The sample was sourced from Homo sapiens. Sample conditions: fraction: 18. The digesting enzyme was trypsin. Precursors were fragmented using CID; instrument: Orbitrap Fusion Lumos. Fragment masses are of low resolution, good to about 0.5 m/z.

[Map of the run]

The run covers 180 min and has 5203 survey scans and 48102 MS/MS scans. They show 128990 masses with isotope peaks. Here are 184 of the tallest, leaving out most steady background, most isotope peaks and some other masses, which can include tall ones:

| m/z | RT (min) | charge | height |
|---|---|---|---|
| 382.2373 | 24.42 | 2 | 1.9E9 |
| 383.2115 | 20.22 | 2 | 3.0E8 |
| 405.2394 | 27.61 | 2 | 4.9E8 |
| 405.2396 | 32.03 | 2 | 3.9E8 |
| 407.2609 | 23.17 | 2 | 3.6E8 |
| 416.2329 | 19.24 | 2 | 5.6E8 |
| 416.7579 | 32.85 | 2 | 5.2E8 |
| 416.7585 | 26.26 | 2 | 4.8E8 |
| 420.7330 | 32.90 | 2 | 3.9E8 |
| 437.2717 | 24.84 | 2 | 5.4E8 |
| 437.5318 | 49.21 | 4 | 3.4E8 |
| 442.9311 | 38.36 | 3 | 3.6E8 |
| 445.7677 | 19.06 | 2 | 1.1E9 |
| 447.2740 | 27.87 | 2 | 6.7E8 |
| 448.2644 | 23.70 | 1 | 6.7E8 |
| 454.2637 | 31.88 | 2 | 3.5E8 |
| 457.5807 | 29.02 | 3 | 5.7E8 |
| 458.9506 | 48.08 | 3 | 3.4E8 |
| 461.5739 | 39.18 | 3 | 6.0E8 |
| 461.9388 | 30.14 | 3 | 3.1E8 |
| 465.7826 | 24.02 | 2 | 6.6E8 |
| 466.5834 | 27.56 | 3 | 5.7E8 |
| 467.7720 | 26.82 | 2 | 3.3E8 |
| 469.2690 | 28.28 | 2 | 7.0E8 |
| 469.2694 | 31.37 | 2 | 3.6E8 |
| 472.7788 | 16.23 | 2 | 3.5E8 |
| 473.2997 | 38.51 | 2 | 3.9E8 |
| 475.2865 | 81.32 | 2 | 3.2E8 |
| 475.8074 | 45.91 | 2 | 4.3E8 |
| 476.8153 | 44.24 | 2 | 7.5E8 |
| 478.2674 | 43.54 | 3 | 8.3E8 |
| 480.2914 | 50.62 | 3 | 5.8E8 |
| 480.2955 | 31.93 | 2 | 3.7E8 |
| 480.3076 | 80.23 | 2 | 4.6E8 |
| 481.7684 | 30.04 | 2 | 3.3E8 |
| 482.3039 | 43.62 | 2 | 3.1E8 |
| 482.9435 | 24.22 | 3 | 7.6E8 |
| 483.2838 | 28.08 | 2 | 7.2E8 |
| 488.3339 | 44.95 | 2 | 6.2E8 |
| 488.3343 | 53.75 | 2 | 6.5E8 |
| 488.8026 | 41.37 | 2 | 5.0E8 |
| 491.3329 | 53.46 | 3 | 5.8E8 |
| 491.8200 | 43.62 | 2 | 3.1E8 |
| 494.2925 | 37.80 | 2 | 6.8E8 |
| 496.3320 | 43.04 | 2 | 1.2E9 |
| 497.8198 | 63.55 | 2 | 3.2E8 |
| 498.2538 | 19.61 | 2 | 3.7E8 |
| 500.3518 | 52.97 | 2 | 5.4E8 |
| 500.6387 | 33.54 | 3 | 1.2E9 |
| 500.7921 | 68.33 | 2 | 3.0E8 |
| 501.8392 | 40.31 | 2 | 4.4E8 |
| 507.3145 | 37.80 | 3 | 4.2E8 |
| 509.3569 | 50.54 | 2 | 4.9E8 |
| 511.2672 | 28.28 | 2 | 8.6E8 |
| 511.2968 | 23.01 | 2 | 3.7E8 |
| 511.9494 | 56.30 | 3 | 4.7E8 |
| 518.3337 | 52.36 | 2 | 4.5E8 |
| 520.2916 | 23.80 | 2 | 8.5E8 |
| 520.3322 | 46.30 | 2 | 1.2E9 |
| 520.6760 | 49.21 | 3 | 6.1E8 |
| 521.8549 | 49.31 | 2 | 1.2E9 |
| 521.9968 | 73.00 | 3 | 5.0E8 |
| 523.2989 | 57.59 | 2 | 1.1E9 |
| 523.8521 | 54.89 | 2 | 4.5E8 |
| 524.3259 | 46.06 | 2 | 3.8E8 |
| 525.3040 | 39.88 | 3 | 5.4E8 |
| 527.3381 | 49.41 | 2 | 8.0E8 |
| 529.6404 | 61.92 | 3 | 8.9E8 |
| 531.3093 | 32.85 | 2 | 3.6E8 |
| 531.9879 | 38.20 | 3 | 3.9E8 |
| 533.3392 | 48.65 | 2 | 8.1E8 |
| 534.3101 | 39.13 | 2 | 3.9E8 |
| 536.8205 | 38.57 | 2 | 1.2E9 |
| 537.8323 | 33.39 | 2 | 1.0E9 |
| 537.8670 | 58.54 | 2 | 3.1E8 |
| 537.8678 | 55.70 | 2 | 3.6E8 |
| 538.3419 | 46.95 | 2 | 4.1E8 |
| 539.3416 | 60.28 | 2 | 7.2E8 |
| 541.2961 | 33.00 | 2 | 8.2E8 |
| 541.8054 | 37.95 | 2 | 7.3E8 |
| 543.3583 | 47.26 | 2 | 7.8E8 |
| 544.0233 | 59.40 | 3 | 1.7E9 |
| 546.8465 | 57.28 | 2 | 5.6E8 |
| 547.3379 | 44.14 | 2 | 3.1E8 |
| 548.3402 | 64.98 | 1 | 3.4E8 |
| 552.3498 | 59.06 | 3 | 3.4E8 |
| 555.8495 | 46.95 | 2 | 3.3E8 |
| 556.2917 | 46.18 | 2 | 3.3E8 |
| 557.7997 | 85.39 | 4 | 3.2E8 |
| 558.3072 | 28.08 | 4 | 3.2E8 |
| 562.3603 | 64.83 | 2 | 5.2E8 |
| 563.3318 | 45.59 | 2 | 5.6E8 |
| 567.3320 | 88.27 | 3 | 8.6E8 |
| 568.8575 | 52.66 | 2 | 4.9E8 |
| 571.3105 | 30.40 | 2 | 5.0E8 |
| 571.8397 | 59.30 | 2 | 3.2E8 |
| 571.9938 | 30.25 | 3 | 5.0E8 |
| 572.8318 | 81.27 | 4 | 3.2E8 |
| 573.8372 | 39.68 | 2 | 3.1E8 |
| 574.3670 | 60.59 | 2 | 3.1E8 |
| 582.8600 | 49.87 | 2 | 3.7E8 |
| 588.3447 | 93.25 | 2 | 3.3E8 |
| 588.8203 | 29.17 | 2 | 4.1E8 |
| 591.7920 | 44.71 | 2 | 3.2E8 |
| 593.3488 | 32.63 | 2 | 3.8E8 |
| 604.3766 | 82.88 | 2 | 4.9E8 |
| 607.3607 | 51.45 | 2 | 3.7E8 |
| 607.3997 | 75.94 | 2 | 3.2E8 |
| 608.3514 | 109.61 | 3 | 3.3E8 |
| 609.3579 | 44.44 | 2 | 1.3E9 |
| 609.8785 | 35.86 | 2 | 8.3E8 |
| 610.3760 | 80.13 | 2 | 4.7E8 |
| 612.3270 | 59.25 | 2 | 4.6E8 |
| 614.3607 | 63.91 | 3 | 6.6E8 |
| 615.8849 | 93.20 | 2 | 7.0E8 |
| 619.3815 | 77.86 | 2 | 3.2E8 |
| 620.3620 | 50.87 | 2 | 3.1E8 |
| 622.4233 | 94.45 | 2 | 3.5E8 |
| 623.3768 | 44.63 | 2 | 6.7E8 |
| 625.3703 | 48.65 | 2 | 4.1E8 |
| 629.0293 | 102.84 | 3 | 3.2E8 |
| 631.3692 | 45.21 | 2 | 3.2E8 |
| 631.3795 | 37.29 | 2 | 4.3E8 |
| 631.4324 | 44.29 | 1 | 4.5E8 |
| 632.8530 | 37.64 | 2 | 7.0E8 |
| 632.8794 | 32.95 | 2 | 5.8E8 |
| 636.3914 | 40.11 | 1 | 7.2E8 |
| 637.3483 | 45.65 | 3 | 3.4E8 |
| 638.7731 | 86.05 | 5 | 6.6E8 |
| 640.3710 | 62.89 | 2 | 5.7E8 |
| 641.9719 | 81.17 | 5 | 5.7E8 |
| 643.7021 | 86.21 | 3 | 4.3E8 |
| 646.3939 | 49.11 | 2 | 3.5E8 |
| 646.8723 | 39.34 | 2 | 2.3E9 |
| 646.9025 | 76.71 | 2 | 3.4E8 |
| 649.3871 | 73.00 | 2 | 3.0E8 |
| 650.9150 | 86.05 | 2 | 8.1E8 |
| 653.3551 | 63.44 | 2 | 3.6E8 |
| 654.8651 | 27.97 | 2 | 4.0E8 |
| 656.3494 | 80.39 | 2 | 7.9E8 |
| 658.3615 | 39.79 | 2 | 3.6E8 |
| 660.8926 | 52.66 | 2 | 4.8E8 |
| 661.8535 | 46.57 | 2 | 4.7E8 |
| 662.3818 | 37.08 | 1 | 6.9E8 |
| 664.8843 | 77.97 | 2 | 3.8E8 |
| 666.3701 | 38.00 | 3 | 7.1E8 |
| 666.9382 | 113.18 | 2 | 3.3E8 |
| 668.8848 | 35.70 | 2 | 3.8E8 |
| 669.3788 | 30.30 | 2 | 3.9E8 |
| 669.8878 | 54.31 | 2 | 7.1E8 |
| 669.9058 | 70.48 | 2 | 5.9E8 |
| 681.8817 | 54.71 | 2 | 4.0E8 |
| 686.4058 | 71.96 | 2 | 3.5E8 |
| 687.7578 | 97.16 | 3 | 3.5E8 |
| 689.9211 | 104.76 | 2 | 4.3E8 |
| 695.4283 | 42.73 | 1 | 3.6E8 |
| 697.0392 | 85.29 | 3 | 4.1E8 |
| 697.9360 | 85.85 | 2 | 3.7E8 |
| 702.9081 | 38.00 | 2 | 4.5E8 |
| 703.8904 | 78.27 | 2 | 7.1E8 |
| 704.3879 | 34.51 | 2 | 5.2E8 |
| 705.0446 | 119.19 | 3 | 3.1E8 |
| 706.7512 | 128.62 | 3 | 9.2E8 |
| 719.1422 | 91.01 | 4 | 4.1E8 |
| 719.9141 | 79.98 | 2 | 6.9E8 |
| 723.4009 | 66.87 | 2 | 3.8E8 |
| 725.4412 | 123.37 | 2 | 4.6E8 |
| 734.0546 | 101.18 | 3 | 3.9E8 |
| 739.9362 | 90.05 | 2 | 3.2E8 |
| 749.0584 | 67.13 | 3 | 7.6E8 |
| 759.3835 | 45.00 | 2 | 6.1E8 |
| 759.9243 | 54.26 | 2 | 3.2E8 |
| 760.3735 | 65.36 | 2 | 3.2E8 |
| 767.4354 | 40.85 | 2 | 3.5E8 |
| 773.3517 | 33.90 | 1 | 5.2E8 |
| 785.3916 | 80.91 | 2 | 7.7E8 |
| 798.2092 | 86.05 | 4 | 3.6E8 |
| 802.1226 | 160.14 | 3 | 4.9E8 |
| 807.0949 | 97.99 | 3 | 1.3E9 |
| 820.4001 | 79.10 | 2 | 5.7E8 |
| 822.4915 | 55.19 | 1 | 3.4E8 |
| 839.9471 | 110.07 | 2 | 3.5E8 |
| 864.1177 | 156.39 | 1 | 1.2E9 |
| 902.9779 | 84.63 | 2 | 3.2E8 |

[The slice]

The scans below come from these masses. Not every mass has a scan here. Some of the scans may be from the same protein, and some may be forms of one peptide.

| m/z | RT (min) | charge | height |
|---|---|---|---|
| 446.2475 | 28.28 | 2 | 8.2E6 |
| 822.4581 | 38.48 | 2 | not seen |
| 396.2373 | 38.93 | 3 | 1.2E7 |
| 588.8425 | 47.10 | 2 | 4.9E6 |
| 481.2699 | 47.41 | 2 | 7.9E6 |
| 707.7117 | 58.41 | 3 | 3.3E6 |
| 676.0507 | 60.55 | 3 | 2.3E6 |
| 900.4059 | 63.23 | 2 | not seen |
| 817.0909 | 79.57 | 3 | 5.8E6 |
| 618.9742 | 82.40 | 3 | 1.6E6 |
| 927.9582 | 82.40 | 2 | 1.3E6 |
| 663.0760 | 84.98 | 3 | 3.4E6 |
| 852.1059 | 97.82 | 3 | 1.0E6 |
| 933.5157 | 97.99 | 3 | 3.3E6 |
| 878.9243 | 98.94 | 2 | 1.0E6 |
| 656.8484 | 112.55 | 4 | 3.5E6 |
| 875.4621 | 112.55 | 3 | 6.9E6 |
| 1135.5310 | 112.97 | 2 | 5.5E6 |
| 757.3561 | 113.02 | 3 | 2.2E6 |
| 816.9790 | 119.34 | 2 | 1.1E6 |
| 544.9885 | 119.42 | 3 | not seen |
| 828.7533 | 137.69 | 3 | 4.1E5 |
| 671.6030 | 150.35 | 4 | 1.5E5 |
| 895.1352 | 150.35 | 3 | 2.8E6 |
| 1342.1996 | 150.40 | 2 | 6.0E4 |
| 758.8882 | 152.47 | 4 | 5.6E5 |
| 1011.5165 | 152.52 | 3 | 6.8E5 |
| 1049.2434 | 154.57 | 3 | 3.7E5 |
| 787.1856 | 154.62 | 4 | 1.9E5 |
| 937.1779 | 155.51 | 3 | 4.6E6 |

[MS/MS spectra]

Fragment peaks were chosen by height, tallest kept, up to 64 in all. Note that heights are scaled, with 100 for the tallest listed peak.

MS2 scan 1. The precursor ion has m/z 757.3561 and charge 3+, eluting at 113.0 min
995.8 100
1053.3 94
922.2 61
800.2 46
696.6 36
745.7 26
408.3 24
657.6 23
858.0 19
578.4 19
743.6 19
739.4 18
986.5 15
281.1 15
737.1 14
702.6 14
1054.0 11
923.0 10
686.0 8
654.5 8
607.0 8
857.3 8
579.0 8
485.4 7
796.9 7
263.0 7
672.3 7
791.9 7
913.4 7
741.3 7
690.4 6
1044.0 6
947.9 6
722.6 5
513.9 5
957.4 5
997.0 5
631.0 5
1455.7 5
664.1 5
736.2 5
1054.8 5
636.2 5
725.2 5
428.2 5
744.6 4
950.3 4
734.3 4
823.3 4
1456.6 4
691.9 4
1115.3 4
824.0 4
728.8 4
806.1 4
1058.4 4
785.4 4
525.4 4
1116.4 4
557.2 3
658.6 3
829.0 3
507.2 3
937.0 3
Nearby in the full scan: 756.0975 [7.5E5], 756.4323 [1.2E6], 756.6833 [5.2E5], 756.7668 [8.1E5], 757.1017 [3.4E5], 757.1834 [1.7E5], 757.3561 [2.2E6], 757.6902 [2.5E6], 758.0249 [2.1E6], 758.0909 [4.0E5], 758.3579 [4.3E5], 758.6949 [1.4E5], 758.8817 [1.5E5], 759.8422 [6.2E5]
Labelled peaks: y2-H2O at 263.0 | y2 at 281.1 | b5^2 at 408.3 | y3 at 428.2 | b8^2 at 513.9 | y4 at 557.2 | b9^2 at 578.4 | b10^2 at 607.0 | b3-NH3 at 654.5 | b11^2 at 657.6 | y5 at 672.3 | b12^2 at 686.0 | b13^2 at 743.6 | y6 at 785.4 | b14^2 at 800.2 | b16^2 at 922.2 | y8 at 957.4 | b17-H2O^2 at 986.5 | b17^2 at 995.8 | b18^2 at 1053.3 | y9 at 1058.4 | y10 at 1115.3 | y14 at 1455.7 | y14 isotope at 1456.6
Assignment: [+229.1629]-RVWGSPGGEGTGDLDEFDF 99%

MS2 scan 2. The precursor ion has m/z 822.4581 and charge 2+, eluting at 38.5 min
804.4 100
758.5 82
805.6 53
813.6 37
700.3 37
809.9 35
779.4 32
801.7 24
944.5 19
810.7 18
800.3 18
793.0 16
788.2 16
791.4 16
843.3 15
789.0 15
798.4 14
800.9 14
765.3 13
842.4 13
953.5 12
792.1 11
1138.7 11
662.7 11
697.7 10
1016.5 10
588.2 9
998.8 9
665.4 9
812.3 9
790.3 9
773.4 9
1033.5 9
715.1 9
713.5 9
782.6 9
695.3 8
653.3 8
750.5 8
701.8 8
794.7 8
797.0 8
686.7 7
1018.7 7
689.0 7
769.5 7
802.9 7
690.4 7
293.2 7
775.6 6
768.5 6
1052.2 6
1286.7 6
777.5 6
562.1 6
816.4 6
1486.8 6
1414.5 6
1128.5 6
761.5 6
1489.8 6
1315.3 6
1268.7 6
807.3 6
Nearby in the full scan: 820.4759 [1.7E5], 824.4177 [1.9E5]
Labelled peaks: y4 at 700.3 | y5 at 801.7 | y5 isotope at 802.9 | precursor-H2O^2 at 813.6 | b5 at 843.3 | b6 at 944.5 | y9 at 1286.7
Assignment: [+229.1629]-QNNQETPNLK[+229.1629] 90%

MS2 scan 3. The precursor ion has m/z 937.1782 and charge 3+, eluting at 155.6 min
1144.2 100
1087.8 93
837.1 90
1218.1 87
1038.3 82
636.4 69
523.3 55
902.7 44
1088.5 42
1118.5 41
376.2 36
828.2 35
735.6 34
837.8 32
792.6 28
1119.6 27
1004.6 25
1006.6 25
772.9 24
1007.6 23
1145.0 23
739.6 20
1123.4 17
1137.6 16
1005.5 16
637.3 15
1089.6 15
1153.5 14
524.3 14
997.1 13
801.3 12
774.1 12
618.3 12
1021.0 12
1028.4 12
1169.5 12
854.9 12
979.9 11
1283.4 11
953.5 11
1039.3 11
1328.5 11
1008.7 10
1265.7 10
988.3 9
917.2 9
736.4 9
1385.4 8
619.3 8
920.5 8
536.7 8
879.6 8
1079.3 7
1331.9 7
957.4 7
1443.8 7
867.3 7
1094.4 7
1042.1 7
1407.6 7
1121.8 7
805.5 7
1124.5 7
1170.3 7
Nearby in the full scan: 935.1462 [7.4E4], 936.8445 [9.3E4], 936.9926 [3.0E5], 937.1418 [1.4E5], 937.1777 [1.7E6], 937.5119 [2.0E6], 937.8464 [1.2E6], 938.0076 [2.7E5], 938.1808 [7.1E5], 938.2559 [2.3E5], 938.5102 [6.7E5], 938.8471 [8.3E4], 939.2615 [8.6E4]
Labelled peaks: y1 at 376.2 | y2 at 523.3 | y2 isotope at 524.3 | y3-H2O at 618.3 | y3 at 636.4 | y3 isotope at 637.3 | y4 at 735.6 | y4 isotope at 736.4 | b12^2 at 772.9 | b13-H2O^2 at 792.6 | b13^2 at 801.3 | b5 at 805.5 | b14-H2O^2 at 828.2 | b14^2 at 837.1 | b15^2 at 902.7 | b7 at 1004.6 | b7 isotope at 1005.5 | y7 at 1006.6 | b18^2 at 1038.3 | b19^2 at 1087.8 | b8 at 1118.5 | y8 at 1137.6 | b20^2 at 1144.2 | b21^2 at 1218.1 | y10 at 1265.7 | b11 at 1443.8
Assignment: [+229.1629]-YADLLQANPLDTGAMGDVVIFK[+229.1629] 99%

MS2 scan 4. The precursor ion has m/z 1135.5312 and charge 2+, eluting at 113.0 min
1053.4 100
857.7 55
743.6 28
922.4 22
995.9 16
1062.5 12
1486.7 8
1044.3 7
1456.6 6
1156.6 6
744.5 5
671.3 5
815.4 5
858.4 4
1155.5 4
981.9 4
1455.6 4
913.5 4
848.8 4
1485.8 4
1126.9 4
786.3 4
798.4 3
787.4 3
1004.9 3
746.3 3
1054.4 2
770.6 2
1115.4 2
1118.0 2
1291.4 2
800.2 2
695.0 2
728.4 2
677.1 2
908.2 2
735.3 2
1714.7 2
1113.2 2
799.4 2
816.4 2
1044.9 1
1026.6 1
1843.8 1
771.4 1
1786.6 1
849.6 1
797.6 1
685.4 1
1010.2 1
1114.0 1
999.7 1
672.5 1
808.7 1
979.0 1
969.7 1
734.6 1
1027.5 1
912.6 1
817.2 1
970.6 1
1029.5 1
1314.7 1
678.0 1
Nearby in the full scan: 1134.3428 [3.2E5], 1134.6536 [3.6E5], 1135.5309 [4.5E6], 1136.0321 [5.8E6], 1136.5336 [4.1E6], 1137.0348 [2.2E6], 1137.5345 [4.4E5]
The same neutral mass as scan 1, in a different charge state and at about the same time. Recurring here: scan 1's b13^2, b16^2, b17^2, b18^2, y10 and y14.
Labelled peaks: b3 at 671.3 | b3 isotope at 672.5 | b13^2 at 743.6 | b5-NH3 at 798.4 | b5-NH3 isotope at 799.4 | b5 at 815.4 | b5 isotope at 816.4 | b15^2 at 857.7 | b16^2 at 922.4 | b17^2 at 995.9 | b18^2 at 1053.4 | y10 at 1115.4 | b9 at 1155.5 | y14 at 1455.6 | b13 at 1485.8
Assignment: [+229.1629]-RVWGSPGGEGTGDLDEFDF 99%

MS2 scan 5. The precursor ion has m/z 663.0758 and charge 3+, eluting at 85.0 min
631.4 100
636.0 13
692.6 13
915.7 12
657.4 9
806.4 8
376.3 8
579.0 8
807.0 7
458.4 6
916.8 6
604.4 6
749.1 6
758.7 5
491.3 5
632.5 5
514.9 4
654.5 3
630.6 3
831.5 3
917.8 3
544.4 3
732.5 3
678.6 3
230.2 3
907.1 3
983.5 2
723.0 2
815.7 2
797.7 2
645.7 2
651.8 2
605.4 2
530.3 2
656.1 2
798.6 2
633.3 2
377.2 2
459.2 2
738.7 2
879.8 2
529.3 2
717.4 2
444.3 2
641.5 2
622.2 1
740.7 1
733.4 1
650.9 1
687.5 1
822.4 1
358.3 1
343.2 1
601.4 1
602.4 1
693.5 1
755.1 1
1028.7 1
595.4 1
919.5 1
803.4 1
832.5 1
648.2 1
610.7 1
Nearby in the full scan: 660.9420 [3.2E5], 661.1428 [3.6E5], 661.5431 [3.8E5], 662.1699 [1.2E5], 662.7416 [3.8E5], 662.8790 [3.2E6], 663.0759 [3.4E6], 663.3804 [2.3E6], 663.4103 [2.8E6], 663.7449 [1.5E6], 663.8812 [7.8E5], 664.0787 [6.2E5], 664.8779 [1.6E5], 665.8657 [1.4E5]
Labelled peaks: y1 at 376.3 | y1 isotope at 377.2 | b4^2 at 458.4 | y2 at 491.3 | b5^2 at 514.9 | b6^2 at 579.0 | y3 at 604.4 | y3 isotope at 605.4 | b7^2 at 636.0 | precursor-H2O^3 at 657.4 | b8^2 at 692.6 | b9^2 at 749.1 | b10^2 or y10-H2O^2 at 806.4 | y10^2 at 815.7 | y5 at 831.5 | y5 isotope at 832.5 | b4 at 915.7 | b4 isotope at 916.8 | b5 at 1028.7
Assignment: [+229.1629]-QK[+229.1629]AEIQNLLDK[+229.1629] 99%

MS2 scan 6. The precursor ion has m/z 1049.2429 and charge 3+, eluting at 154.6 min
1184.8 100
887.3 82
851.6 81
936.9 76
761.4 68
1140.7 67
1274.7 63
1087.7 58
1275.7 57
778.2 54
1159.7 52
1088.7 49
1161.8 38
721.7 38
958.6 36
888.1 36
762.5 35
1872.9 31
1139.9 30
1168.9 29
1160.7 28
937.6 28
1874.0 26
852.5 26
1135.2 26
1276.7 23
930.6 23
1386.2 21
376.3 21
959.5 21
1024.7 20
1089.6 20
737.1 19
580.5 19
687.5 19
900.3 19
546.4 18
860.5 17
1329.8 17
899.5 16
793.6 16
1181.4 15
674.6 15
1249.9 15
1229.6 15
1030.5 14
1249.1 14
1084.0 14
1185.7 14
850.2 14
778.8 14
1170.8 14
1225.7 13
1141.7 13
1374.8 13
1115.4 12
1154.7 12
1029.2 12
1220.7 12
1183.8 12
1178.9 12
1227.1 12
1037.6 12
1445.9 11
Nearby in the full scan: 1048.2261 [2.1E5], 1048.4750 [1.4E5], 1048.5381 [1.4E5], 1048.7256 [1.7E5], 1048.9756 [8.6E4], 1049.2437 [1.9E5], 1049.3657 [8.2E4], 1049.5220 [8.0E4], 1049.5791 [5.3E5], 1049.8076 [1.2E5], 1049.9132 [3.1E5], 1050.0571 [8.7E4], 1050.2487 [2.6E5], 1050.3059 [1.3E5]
Labelled peaks: y1 at 376.3 | y3 at 546.4 | y9^2 at 580.5 | y4 at 674.6 | y11^2 at 687.5 | y5 at 761.4 | y5 isotope at 762.5 | b12^2 at 851.6 | y6 or b5 at 860.5 | b13^2 at 887.3 | b14^2 at 936.9 | y17^2 at 1030.5 | b17-H2O^2 at 1084.0 | b7 at 1087.7 | b7 isotope at 1088.7 | y9 at 1159.7 | y9 isotope at 1160.7 | b8 at 1184.8 | b8 isotope at 1185.7 | y10 at 1274.7 | y10 isotope at 1275.7
Assignment: [+229.1629]-YPELQNLPQELFAVDPTTVSQGLK[+229.1629] 90%

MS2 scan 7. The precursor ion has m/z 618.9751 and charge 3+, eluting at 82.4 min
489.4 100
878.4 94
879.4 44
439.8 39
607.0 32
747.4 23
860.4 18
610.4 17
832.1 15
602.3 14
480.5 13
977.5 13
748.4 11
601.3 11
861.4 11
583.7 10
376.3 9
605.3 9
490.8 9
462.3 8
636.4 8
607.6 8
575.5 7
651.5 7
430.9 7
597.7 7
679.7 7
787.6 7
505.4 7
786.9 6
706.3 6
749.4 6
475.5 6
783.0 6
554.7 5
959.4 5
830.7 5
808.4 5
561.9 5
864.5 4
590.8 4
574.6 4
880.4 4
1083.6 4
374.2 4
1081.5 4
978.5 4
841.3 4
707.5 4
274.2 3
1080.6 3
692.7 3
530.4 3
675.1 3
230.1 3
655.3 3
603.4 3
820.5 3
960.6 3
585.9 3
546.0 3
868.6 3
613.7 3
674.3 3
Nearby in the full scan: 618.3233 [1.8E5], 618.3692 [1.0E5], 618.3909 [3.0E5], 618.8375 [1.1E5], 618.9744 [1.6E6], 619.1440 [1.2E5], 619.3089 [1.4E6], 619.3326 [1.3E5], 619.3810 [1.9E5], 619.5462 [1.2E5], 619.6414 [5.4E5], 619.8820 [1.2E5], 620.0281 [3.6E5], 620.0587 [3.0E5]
Labelled peaks: y2 at 274.2 | y8^2 at 439.8 | y9^2 at 489.4 | b2 at 505.4 | y10^2 at 554.7 | b3-NH3 at 601.3 | y5 at 605.3 | y11-H2O^2 at 610.4 | y6 at 706.3 | y6 isotope at 707.5 | b4 at 747.4 | b4 isotope at 748.4 | b13-H2O^2 at 832.1 | y8-H2O or b5-H2O at 860.4 | b5 or y8 at 878.4 | y9 or b6 at 977.5
Assignment: [+229.1629]-QFIEMVN[+0.9840]GTDSEVR 85%

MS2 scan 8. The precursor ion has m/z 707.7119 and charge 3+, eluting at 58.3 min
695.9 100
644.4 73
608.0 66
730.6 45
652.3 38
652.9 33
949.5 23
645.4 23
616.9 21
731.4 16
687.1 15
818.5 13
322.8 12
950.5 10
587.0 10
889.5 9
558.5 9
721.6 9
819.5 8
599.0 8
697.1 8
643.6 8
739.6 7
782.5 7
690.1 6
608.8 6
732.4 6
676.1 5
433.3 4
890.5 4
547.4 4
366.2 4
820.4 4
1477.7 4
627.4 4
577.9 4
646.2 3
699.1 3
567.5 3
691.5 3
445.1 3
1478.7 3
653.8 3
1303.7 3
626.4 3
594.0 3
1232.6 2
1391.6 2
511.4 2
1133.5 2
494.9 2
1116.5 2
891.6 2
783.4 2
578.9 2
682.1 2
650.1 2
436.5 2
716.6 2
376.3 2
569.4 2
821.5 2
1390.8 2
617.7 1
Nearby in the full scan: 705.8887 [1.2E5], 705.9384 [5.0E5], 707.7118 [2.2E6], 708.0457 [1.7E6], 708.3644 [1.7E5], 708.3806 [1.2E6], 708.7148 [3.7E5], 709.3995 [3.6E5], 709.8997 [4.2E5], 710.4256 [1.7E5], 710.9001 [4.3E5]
Labelled peaks: y4^2 at 322.8 | y5^2 at 366.2 | y1 at 376.3 | y2 at 433.3 | y8^2 at 494.9 | b3-NH3 at 511.4 | y3 at 547.4 | b8-H2O^2 at 558.5 | b8^2 at 567.5 | y10-H2O^2 at 577.9 | y10^2 at 587.0 | b9-H2O^2 at 608.0 | b9^2 at 616.9 | y4-H2O at 626.4 | y4-NH3 at 627.4 | y4 at 644.4 | y4 isotope at 645.4 | b10^2 at 652.3 | b11-H2O^2 at 687.1 | b4 at 691.5 | b11^2 at 695.9 | b12-H2O^2 at 730.6 | y5 at 731.4 | y5 isotope at 732.4 | b12^2 at 739.6 | y6 at 818.5 | y6 isotope at 819.5 | y7 at 889.5 | y7 isotope at 890.5 | b6 at 949.5 | b6 isotope at 950.5 | b8-NH3 at 1116.5 | b8 at 1133.5 | b9 at 1232.6 | b10 at 1303.7 | b11 at 1390.8 | b12 at 1477.7 | b12 isotope at 1478.7
Assignment: [+229.1629]-VQAYEEPSVASSPNGK[+229.1629] 99%

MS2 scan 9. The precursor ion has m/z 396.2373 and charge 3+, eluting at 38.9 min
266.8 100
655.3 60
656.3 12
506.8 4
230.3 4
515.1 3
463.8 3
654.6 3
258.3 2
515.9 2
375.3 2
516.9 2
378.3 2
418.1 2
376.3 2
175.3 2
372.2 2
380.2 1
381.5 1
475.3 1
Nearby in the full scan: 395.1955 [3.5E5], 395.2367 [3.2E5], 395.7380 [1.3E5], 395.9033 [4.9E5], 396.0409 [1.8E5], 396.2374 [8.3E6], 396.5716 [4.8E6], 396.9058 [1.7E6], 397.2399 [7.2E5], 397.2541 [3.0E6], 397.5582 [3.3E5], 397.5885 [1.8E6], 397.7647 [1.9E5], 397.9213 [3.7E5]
Labelled peaks: y5^2 at 258.3 | b8^2 at 506.8 | y5 at 515.1
Assignment: [+229.1629]-TLVEGVPSR 90%

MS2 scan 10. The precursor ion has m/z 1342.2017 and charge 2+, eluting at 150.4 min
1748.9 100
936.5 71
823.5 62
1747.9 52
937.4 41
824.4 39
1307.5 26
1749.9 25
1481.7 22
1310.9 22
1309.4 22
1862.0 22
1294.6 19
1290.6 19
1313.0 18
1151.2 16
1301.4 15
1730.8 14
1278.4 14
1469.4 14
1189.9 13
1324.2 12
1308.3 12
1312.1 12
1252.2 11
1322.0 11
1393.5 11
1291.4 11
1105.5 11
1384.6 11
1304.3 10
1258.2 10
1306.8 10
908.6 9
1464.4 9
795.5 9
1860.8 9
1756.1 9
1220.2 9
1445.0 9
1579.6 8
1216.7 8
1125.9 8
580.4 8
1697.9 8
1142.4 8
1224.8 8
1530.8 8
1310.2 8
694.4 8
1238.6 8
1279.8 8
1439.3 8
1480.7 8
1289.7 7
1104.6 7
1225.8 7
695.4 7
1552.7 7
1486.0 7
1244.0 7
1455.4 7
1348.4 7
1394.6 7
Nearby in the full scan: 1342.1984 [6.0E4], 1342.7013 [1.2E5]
Labelled peaks: y3 at 580.4 | b4 at 694.4 | a5 at 795.5 | b5 at 823.5 | b5 isotope at 824.4 | a6 at 908.6 | b6 at 936.5 | b6 isotope at 937.4 | b8 at 1104.6 | y9-NH3 at 1289.7 | b10 at 1290.6 | y9 at 1306.8 | y10 at 1393.5 | y10 isotope at 1394.6 | y11 at 1480.7 | y12 at 1579.6 | y14-NH3 at 1730.8 | y14 at 1747.9 | y15 at 1860.8
Assignment: [+229.1629]-TSLYEIPAVSSSSFFEEFGK[+229.1629] 90%

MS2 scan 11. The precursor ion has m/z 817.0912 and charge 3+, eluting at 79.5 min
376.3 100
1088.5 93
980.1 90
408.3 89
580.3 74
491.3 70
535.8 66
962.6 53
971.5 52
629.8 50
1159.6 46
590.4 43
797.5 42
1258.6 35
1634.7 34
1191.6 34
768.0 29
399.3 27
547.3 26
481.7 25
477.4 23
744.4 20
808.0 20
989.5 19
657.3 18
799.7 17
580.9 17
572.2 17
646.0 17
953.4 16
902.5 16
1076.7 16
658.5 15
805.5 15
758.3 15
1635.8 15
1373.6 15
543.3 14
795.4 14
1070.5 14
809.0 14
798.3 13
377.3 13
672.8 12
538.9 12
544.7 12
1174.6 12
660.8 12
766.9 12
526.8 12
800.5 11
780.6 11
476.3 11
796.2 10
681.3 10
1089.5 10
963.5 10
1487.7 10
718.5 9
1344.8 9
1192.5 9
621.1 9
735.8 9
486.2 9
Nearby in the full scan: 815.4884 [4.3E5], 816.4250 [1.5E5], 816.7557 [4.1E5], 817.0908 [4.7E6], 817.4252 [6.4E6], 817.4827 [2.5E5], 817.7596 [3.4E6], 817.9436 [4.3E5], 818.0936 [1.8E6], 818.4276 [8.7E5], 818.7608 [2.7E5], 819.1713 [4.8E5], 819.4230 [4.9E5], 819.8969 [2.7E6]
Labelled peaks: y1 at 376.3 | y1 isotope at 377.3 | y5^2 or b6^2 at 408.3 | y6^2 at 481.7 | y2 at 491.3 | b9-H2O^2 at 535.8 | y7^2 at 538.9 | b3 at 543.3 | b9^2 at 544.7 | b10^2 at 580.3 | y3 at 590.4 | b11^2 at 629.8 | y9^2 at 646.0 | b4 at 657.3 | y10^2 at 681.3 | y4 at 718.5 | b13^2 at 744.4 | b5 at 758.3 | y5-H2O or b6-H2O at 797.5 | b7 at 902.5 | y6 at 962.6 | y6 isotope at 963.5 | b17^2 at 980.1 | b8 at 989.5 | b9-H2O at 1070.5 | y7 at 1076.7 | b9 at 1088.5 | b9 isotope at 1089.5 | b10 at 1159.6 | y8-NH3 at 1174.6 | y8 at 1191.6 | y8 isotope at 1192.5 | b11 at 1258.6 | b12 at 1373.6 | b13 at 1487.7 | b14 or y13 at 1634.7
Assignment: [+229.1629]-SPENTGSSVAVDNFPQVDK[+229.1629] 99%

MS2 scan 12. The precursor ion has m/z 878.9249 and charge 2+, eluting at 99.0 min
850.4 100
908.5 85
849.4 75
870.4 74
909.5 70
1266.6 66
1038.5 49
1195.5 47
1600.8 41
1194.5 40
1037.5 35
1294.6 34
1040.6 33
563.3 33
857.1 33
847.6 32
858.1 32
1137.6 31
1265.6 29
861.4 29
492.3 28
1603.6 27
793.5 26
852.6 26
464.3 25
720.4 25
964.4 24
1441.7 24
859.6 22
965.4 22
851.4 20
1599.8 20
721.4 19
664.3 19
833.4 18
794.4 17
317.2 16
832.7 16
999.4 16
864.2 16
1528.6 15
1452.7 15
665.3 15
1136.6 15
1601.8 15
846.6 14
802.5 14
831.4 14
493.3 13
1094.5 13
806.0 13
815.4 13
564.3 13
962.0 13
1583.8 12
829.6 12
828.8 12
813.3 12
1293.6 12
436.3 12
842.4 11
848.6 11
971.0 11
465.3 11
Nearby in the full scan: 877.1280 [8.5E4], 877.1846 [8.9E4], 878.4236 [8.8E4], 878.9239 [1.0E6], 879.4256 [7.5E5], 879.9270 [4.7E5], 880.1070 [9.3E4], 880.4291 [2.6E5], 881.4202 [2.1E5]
Labelled peaks: b1 at 317.2 | a2 at 436.3 | b2 at 464.3 | y3 at 492.3 | b3 at 563.3 | b3 isotope at 564.3 | b4 at 664.3 | y5 at 720.4 | b5 at 793.5 | b5 isotope at 794.4 | y6-H2O at 831.4 | y6 at 849.4 | precursor-H2O^2 at 870.4 | b6 at 908.5 | y7 at 964.4 | b7 at 1037.5 | b8 at 1136.6 | y9 at 1194.5 | b9 at 1265.6 | y10 at 1293.6
Assignment: [+229.1629]-SFVTEDEVEWMR 99%

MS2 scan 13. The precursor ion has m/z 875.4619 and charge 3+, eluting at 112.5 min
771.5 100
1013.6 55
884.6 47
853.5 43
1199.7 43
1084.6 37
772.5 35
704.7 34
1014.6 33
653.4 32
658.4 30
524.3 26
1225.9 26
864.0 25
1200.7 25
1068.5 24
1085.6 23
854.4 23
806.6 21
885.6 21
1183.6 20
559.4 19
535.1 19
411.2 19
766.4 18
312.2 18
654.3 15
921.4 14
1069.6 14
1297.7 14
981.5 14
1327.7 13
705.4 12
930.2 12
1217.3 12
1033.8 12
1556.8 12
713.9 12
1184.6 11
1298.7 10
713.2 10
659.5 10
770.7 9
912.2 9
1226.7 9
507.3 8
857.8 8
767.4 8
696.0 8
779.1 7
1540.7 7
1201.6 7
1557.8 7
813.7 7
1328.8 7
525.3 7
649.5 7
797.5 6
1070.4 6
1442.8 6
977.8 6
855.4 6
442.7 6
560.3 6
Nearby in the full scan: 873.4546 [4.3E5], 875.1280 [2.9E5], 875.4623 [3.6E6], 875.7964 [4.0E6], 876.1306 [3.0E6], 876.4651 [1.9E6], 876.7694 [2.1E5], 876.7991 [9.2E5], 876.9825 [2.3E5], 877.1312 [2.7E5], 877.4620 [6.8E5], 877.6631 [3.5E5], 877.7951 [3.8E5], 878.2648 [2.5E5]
Labelled peaks: y2 at 312.2 | y3 at 411.2 | b6^2 at 442.7 | y4-NH3 or b7^2 at 507.3 | y4 at 524.3 | y4 isotope at 525.3 | y9^2 at 535.1 | b3 at 559.4 | b3 isotope at 560.3 | y11^2 at 649.5 | y5 at 653.4 | y5 isotope at 654.3 | b4 at 658.4 | b4 isotope at 659.5 | y12^2 at 713.2 | y6 at 766.4 | y6 isotope at 767.4 | b5 at 771.5 | b5 isotope at 772.5 | b12^2 at 779.1 | y14-H2O^2 at 797.5 | y14^2 at 806.6 | y7 at 853.5 | y7 isotope at 854.4 | b6 at 884.6 | b6 isotope at 885.6 | b15^2 at 930.2 | y8 at 981.5 | b7 at 1013.6 | b7 isotope at 1014.6 | y18^2 at 1033.8 | y9 at 1068.5 | y9 isotope at 1069.6 | b8 at 1084.6 | b8 isotope at 1085.6 | y10 at 1183.6 | y10 isotope at 1184.6 | b9 at 1199.7 | b9 isotope at 1200.7 | b20^2 at 1225.9 | y11 at 1297.7 | y11 isotope at 1298.7 | b10 at 1327.7 | b10 isotope at 1328.8 | y13 at 1540.7 | b12 at 1556.8 | b12 isotope at 1557.8
Assignment: [+229.1629]-LTDVILEADQNDSQSLELVHR 99%

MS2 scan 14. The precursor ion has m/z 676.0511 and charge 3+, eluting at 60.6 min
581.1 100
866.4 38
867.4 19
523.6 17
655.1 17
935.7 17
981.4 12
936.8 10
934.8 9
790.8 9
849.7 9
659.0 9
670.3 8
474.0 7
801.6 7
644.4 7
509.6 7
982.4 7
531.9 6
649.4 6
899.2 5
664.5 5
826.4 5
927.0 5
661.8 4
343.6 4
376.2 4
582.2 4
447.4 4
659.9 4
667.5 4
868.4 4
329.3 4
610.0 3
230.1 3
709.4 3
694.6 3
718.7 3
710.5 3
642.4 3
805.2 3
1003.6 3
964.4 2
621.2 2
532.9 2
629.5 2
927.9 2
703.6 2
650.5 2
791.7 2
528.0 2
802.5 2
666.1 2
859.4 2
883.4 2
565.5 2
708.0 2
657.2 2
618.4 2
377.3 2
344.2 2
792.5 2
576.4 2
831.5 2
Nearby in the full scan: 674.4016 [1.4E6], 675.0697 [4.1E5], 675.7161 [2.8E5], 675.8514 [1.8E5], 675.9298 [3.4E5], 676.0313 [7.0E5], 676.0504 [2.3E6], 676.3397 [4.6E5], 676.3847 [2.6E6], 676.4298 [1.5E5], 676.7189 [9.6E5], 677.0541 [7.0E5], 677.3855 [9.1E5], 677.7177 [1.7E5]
Labelled peaks: b1 at 329.3 | b5^2 at 523.6 | b6^2 at 581.1 | y5 at 621.2 | b11^2 at 801.6 | y13^2 at 849.7 | y8 at 866.4 | y8 isotope at 867.4 | y9 at 981.4 | y9 isotope at 982.4
Assignment: [+229.1629]-VK[+229.1629]PYVN[+0.9840]GTSPVYSR 98%

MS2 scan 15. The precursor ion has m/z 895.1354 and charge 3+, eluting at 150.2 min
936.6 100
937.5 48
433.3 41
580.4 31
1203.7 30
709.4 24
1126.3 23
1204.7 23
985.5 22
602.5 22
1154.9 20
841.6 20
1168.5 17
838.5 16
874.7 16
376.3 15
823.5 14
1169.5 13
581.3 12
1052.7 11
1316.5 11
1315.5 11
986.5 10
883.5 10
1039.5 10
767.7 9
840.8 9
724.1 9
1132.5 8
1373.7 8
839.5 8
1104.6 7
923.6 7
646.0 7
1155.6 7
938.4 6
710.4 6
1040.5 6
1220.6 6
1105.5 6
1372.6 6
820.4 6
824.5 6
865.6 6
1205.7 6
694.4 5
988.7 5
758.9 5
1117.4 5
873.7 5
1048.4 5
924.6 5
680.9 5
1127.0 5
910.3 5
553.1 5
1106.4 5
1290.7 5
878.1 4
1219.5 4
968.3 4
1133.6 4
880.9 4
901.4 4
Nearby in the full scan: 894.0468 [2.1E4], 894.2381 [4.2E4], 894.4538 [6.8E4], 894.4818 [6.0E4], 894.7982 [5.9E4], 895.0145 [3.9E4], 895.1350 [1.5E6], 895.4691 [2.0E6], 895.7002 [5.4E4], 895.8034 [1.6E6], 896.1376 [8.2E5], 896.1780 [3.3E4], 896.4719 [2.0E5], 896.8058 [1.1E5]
The same neutral mass as scan 10, in a different charge state and at about the same time. Shared peaks include scan 10's b4, b5, b6, b8, b10 and y3.
Labelled peaks: y1 at 376.3 | y2 at 433.3 | y3 at 580.4 | y3 isotope at 581.3 | b9^2 at 602.5 | b10^2 at 646.0 | b4 at 694.4 | y4 at 709.4 | y4 isotope at 710.4 | b12-H2O^2 at 724.1 | b13-H2O^2 at 767.7 | y5-H2O at 820.4 | b5 at 823.5 | b5 isotope at 824.5 | y5 at 838.5 | y5 isotope at 839.5 | y14^2 at 874.7 | b15^2 at 923.6 | b6 at 936.6 | b6 isotope at 937.5 | y6 at 985.5 | y6 isotope at 986.5 | b17^2 at 1052.7 | b8 at 1104.6 | b8 isotope at 1105.5 | b18^2 at 1126.3 | y7 at 1132.5 | b19^2 at 1154.9 | b9 at 1203.7 | b9 isotope at 1204.7 | y8 at 1219.5 | b10 at 1290.7
Assignment: [+229.1629]-TSLYEIPAVSSSSFFEEFGK[+229.1629] 99%

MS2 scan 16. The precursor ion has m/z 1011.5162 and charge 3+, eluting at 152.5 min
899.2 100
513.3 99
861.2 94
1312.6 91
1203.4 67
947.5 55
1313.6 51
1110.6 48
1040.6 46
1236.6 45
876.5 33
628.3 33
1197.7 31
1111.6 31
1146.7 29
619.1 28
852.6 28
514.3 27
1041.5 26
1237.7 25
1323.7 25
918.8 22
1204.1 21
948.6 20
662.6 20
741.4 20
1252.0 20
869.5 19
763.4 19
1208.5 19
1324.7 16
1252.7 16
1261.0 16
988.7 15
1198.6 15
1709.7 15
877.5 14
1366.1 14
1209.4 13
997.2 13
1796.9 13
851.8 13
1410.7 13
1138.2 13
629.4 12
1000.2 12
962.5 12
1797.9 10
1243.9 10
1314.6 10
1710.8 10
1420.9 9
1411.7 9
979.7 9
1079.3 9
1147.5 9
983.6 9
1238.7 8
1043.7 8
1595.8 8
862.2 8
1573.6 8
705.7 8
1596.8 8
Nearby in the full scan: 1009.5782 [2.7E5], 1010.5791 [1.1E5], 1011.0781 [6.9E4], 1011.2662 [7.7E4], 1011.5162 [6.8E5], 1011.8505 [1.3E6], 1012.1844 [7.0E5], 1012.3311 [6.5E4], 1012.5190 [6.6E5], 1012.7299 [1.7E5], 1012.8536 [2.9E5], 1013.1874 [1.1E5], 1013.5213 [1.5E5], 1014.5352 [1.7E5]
Labelled peaks: y4 at 513.3 | y4 isotope at 514.3 | y11^2 at 619.1 | y5 at 628.3 | y5 isotope at 629.4 | y12^2 at 662.6 | b11^2 at 705.7 | y6 at 741.4 | b5 at 763.4 | y15^2 at 861.2 | y7 at 869.5 | b6 at 876.5 | b6 isotope at 877.5 | b14^2 at 899.2 | y16^2 at 918.8 | b7 or b15^2 at 947.5 | y8 at 983.6 | b16^2 at 997.2 | y9 at 1040.6 | y9 isotope at 1041.5 | y18^2 at 1043.7 | y19^2 at 1079.3 | b8 at 1110.6 | b8 isotope at 1111.6 | b19^2 at 1146.7 | b9 at 1197.7 | b9 isotope at 1198.6 | b20^2 at 1203.4 | y11 at 1236.6 | y11 isotope at 1237.7 | b21^2 at 1261.0 | b10 at 1312.6 | b10 isotope at 1313.6 | y12 at 1323.7 | y12 isotope at 1324.7 | b23^2 at 1366.1 | b24-H2O^2 at 1420.9 | b12 at 1595.8 | b12 isotope at 1596.8 | b13 at 1709.7 | b13 isotope at 1710.8 | b14 at 1796.9 | b14 isotope at 1797.9
Assignment: [+229.1629]-DAFSLLAYSDPWNSPVGNQLDPIQR 99%

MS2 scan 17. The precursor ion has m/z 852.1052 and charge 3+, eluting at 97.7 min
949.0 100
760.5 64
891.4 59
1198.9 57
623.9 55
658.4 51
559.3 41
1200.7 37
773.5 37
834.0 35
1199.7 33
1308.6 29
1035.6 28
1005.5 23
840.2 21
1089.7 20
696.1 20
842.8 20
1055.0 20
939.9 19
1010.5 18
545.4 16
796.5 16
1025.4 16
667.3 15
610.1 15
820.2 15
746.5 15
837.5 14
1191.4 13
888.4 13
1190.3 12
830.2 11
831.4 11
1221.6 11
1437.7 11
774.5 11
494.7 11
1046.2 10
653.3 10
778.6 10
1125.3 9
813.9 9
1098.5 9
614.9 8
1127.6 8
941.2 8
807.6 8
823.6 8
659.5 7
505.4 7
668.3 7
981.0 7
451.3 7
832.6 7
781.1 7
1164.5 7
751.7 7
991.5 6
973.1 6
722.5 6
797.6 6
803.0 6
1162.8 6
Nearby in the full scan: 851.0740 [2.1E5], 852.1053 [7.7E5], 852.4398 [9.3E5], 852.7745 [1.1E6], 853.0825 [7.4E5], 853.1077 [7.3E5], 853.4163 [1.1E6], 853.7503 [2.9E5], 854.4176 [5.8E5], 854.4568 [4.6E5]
Labelled peaks: b4^2 at 451.3 | y5 at 545.4 | b6^2 at 559.3 | b7^2 at 623.9 | y6 or b2 at 658.4 | b8^2 at 667.3 | b9^2 at 696.1 | b10^2 at 760.5 | y7 at 773.5 | y7 isotope at 774.5 | b11^2 at 834.0 | y8 at 888.4 | b12^2 at 891.4 | b13-H2O^2 or y17-H2O^2 at 939.9 | y17^2 or b13^2 at 949.0 | b14^2 at 1005.5 | y9 at 1035.6 | b15-H2O^2 at 1046.2 | b15^2 at 1055.0 | b16-H2O^2 at 1089.7 | b16^2 at 1098.5 | y18^2 at 1127.6 | y10 at 1164.5 | y11 at 1221.6 | y12 at 1308.6 | y13 at 1437.7
Assignment: [+229.1629]-AK[+229.1629]ENSEESGEFDDLVSALR 99%

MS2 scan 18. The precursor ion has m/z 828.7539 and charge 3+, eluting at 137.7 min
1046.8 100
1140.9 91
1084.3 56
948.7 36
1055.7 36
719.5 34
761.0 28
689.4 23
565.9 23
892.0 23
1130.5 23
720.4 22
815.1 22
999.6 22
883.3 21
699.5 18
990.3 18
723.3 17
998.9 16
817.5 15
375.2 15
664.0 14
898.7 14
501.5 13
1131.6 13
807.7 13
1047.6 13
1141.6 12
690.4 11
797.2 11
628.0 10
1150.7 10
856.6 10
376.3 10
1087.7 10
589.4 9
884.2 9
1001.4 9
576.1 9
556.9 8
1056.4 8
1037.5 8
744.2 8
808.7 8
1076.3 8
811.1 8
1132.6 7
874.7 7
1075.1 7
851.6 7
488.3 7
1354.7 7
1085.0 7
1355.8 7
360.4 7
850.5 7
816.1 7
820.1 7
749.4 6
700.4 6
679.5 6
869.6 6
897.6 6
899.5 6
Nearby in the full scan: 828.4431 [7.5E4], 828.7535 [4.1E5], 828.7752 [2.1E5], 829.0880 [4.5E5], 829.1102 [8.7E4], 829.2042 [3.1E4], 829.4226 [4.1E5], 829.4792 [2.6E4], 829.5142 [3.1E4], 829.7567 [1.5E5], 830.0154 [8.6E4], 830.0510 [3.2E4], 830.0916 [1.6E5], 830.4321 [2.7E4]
Labelled peaks: a2 at 360.4 | y3 at 375.2 | y4 at 488.3 | b9^2 at 501.5 | y5 at 589.4 | b12^2 at 664.0 | b13^2 at 699.5 | b16^2 at 856.6 | b17^2 at 892.0 | b18^2 at 948.7 | b19^2 at 998.9 | b9 at 1001.4 | b20-H2O^2 at 1046.8 | b20^2 at 1055.7 | b21-H2O^2 at 1075.1 | b21^2 at 1084.3 | y10 at 1087.7 | b10 at 1130.5 | b10 isotope at 1131.6 | b22^2 at 1140.9 | y11-NH3 at 1141.6 | y13 at 1354.7 | y13 isotope at 1355.8
Assignment: [+229.1629]-ASSDGPAGEEPVAGQEALTLGLW 90%

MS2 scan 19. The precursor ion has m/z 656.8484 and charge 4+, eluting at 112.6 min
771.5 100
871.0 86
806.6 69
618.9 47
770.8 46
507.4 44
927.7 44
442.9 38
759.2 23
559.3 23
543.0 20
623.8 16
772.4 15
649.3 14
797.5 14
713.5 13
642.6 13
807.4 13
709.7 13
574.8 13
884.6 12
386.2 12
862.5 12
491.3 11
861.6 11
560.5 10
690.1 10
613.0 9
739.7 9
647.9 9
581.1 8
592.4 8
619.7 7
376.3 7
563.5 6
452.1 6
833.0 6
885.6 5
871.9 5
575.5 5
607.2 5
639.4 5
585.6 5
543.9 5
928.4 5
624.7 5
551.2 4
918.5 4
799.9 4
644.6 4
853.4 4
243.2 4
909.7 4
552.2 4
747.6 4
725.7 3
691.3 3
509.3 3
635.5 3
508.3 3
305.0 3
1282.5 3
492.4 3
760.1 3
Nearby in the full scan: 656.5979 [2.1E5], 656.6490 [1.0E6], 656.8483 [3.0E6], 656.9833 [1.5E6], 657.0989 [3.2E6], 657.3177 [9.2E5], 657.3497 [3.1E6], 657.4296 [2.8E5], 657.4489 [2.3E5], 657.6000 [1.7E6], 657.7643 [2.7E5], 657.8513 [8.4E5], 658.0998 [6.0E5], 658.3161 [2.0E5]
The same neutral mass as scan 13, at another charge and at about the same time. The peaks in common include scan 13's b3, b5, b6, b6^2, y7, y11^2, y12^2 and y14^2.
Labelled peaks: b5^2 at 386.2 | b6^2 at 442.9 | y8^2 at 491.3 | b7^2 or y4-NH3 at 507.4 | b8^2 at 543.0 | b3 at 559.3 | b3 isotope at 560.5 | y15^3 at 581.1 | y10^2 at 592.4 | y16^3 at 618.9 | y11^2 at 649.3 | y12^2 at 713.5 | y13^2 at 770.8 | b5 at 771.5 | b5 isotope at 772.4 | y14-H2O^2 at 797.5 | y14^2 at 806.6 | y7 at 853.4 | y15^2 at 871.0 | b6 at 884.6 | b6 isotope at 885.6 | y16-H2O^2 at 918.5 | y16^2 at 927.7
Assignment: [+229.1629]-LTDVILEADQNDSQSLELVHR 99%

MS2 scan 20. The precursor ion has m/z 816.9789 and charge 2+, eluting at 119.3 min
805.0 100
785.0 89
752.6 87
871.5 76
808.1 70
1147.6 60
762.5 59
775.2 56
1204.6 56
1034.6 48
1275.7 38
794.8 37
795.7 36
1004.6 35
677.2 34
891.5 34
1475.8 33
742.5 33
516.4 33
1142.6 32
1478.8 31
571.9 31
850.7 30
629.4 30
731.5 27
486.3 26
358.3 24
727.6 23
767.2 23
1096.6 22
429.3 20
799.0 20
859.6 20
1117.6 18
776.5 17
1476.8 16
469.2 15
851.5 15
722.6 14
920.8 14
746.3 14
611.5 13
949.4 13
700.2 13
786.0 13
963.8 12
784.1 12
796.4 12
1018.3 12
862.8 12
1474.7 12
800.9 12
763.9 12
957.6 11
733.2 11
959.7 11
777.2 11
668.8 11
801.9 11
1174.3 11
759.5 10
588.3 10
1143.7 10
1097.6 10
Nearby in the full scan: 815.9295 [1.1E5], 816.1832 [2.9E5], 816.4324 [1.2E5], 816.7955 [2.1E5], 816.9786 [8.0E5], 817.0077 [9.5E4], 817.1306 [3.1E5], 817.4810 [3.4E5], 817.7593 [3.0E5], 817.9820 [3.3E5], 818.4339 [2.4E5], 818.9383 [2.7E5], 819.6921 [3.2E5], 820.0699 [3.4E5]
Labelled peaks: b1 at 358.3 | b2 at 429.3 | y4-NH3 at 469.2 | y4 at 486.3 | b3 at 516.4 | b4-H2O at 611.5 | b4 at 629.4 | b5 at 742.5 | y6 at 762.5 | precursor-H2O^2 at 808.1 | b6 at 871.5 | y7 at 891.5 | y8 at 1004.6 | b7 at 1034.6 | y9 at 1117.6 | b8 at 1147.6 | y10 at 1204.6 | y11 at 1275.7
Assignment: [+229.1629]-QASIIEYLPTLR 99%

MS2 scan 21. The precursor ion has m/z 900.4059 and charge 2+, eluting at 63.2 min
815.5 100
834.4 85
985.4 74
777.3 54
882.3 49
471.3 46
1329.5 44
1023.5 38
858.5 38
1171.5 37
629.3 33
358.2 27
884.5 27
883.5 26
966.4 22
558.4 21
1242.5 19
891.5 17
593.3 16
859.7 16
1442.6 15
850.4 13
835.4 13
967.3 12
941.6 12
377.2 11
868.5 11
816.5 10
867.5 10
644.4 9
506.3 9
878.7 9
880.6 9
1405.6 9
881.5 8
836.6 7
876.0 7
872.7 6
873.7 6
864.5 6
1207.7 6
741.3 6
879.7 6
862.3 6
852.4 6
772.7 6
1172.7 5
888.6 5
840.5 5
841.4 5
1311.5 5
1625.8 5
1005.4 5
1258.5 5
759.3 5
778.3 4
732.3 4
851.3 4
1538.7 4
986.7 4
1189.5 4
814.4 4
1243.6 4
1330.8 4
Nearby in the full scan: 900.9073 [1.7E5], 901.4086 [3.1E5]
Labelled peaks: b1 at 358.2 | y3 at 377.2 | b2 at 471.3 | y4 at 506.3 | b3 at 558.4 | y5 at 593.3 | b4 at 629.3 | y7-H2O at 759.3 | y7 at 777.3 | y7 isotope at 778.3 | b5 at 815.5 | b5 isotope at 816.5 | y8 at 834.4 | y8 isotope at 835.4 | precursor-H2O^2 at 891.5 | b6 at 966.4 | y9 at 985.4 | b7-H2O at 1005.4 | b7 at 1023.5 | y10 at 1171.5 | b9-H2O at 1189.5 | b9 at 1207.7 | y11 at 1242.5 | y11 isotope at 1243.6 | y12-H2O at 1311.5 | y12 at 1329.5 | b11-H2O at 1405.6 | y13 at 1442.6 | b12 at 1538.7 | b13 at 1625.8
Assignment: [+229.1629]-QLSAWC[+47.9847]GPSSEDSR 90%

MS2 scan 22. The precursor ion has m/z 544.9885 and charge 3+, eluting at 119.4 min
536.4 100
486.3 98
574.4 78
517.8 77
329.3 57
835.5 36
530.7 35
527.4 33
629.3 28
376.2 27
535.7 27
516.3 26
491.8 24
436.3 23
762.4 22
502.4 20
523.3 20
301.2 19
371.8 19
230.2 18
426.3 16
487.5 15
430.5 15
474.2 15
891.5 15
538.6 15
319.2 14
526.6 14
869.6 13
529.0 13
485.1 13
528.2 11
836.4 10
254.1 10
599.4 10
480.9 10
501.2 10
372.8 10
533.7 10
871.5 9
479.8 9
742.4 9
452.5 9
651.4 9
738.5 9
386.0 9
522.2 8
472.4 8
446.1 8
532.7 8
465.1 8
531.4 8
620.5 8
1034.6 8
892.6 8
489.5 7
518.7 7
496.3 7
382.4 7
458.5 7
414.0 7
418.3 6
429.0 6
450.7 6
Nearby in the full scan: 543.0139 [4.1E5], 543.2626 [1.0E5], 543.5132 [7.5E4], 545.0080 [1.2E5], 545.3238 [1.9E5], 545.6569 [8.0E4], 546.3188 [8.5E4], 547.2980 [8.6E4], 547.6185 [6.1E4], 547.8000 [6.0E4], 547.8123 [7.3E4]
The same neutral mass as scan 20, in a different charge state and at about the same time. Recurring here: scan 20's b3, b4, b5, b6, b7, y4, y6 and y7.
Labelled peaks: b6^2 at 436.3 | y7^2 at 446.1 | y4 at 486.3 | y4 isotope at 487.5 | b3 at 516.3 | b7^2 at 517.8 | b8^2 at 574.4 | y5 at 599.4 | b4 at 629.3 | b5 at 742.4 | y6 at 762.4 | b6 at 871.5 | y7 at 891.5 | y7 isotope at 892.6 | b7 at 1034.6
Assignment: [+229.1629]-QASIIEYLPTLR 99%

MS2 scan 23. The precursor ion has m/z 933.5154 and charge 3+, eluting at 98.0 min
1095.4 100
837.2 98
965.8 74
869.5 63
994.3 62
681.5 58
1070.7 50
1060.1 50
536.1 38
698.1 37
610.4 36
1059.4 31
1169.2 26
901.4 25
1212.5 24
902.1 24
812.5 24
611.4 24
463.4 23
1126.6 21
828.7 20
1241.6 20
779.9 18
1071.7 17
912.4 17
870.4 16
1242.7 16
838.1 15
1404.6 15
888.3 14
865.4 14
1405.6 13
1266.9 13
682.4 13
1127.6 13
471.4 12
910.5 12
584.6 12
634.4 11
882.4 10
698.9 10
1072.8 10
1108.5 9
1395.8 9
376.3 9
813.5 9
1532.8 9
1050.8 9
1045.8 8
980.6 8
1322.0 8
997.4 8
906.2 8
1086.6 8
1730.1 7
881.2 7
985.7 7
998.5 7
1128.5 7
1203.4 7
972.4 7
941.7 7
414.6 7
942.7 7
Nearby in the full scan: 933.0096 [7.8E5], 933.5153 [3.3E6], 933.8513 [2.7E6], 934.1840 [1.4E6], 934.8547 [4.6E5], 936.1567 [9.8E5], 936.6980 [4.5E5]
Labelled peaks: y1 at 376.3 | y2 at 463.4 | b4^2 at 471.4 | b5^2 at 536.1 | b6^2 at 584.6 | y3 at 610.4 | y4 at 681.5 | y4 isotope at 682.4 | b8^2 at 698.1 | b9^2 at 779.9 | y5 at 812.5 | y5 isotope at 813.5 | b3 or b10-NH3^2 at 828.7 | b10^2 at 837.2 | y13^2 at 865.4 | y6 at 869.5 | y6 isotope at 870.4 | b11^2 at 901.4 | b4 at 941.7 | b12^2 at 965.8 | y7-NH3 at 980.6 | b13^2 at 994.3 | y7 at 997.4 | b14-H2O^2 at 1050.8 | b14^2 at 1059.4 | b5 at 1070.7 | b5 isotope at 1071.7 | b15^2 at 1095.4 | y8-H2O at 1108.5 | y8 at 1126.6 | y8 isotope at 1127.6 | b17-H2O^2 at 1203.4 | b17^2 at 1212.5 | y9 at 1241.6 | y9 isotope at 1242.7 | b7 at 1266.9 | y10 at 1404.6 | y10 isotope at 1405.6 | y11 at 1532.8
Assignment: [+229.1629]-K[+229.1629]QLIEPVQYDEQGMAFSK[+229.1629] 99%

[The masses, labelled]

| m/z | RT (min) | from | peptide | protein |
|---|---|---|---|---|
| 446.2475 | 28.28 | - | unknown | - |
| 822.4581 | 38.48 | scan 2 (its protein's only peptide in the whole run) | [+229.1629]-QNNQETPNLK[+229.1629] | GALNT14 (rests on one peptide) |
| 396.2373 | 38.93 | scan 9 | [+229.1629]-TLVEGVPSR | - |
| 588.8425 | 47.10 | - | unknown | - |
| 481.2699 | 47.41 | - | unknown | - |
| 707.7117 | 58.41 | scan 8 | [+229.1629]-VQAYEEPSVASSPNGK[+229.1629] | POP1 |
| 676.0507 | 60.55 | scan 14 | [+229.1629]-VK[+229.1629]PYVN[+0.9840]GTSPVYSR | IBTK |
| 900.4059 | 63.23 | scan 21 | [+229.1629]-QLSAWC[+47.9847]GPSSEDSR | POP1 |
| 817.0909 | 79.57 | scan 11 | [+229.1629]-SPENTGSSVAVDNFPQVDK[+229.1629] | CCDC186 |
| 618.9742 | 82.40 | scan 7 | [+229.1629]-QFIEMVN[+0.9840]GTDSEVR | RANBP9 |
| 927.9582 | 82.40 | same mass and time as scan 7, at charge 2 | [+229.1629]-QFIEMVN[+0.9840]GTDSEVR | RANBP9 |
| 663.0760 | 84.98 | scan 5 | [+229.1629]-QK[+229.1629]AEIQNLLDK[+229.1629] | CCDC186 |
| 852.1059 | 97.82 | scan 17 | [+229.1629]-AK[+229.1629]ENSEESGEFDDLVSALR | DAAM1 |
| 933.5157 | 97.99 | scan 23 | [+229.1629]-K[+229.1629]QLIEPVQYDEQGMAFSK[+229.1629] | MRPS9 |
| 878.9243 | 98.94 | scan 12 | [+229.1629]-SFVTEDEVEWMR | MRPS9 |
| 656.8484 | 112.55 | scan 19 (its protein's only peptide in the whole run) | [+229.1629]-LTDVILEADQNDSQSLELVHR | ITPK1 (rests on one peptide) |
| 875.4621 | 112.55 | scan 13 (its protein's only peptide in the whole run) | [+229.1629]-LTDVILEADQNDSQSLELVHR | ITPK1 (rests on one peptide) |
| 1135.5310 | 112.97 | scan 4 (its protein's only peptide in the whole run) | [+229.1629]-RVWGSPGGEGTGDLDEFDF | OS9 (rests on one peptide) |
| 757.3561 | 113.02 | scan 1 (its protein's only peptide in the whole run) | [+229.1629]-RVWGSPGGEGTGDLDEFDF | OS9 (rests on one peptide) |
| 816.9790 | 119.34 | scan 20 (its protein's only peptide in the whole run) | [+229.1629]-QASIIEYLPTLR | ATAD5 (rests on one peptide) |
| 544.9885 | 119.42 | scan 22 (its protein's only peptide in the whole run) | [+229.1629]-QASIIEYLPTLR | ATAD5 (rests on one peptide) |
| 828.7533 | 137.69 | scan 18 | [+229.1629]-ASSDGPAGEEPVAGQEALTLGLW | POP1 |
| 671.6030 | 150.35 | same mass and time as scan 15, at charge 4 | [+229.1629]-TSLYEIPAVSSSSFFEEFGK[+229.1629] | IBTK |
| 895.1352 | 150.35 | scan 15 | [+229.1629]-TSLYEIPAVSSSSFFEEFGK[+229.1629] | IBTK |
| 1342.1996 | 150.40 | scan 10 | [+229.1629]-TSLYEIPAVSSSSFFEEFGK[+229.1629] | IBTK |
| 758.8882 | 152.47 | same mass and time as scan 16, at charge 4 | [+229.1629]-DAFSLLAYSDPWNSPVGNQLDPIQR | RANBP9 |
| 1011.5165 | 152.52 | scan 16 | [+229.1629]-DAFSLLAYSDPWNSPVGNQLDPIQR | RANBP9 |
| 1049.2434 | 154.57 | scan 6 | [+229.1629]-YPELQNLPQELFAVDPTTVSQGLK[+229.1629] | DUSP12 |
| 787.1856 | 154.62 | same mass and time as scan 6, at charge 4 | [+229.1629]-YPELQNLPQELFAVDPTTVSQGLK[+229.1629] | DUSP12 |
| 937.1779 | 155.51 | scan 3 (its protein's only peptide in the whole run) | [+229.1629]-YADLLQANPLDTGAMGDVVIFK[+229.1629] | TASOR (rests on one peptide) |

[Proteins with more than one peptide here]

- Scans 5 and 11: 2 peptides of Coiled-coil domain-containing protein 186 (CCDC186, Q7Z3E2). These scans cover residues 529-539 and 740-758 of its 898 residues.
- Scans 7 and 16: 2 peptides of Ran-binding protein 9 (RANBP9, Q96S59). These scans cover residues 448-461 and 650-674 of its 729 residues.
- Scans 8, 18 and 21: 3 peptides of Ribonucleases P/MRP protein subunit POP1 (POP1, Q99575). These scans cover residues 719-734, 814-827 and 926-948 of its 1024 residues.
- Scans 10, 14 and 15: 2 peptides of Inhibitor of Bruton tyrosine kinase (IBTK, Q9P2D0). These scans cover residues 533-552 and 1061-1074 of its 1353 residues.
- Scans 12 and 23: 2 peptides of Small ribosomal subunit protein uS9m (MRPS9, P82933). These scans cover residues 254-271 and 354-365 of its 396 residues.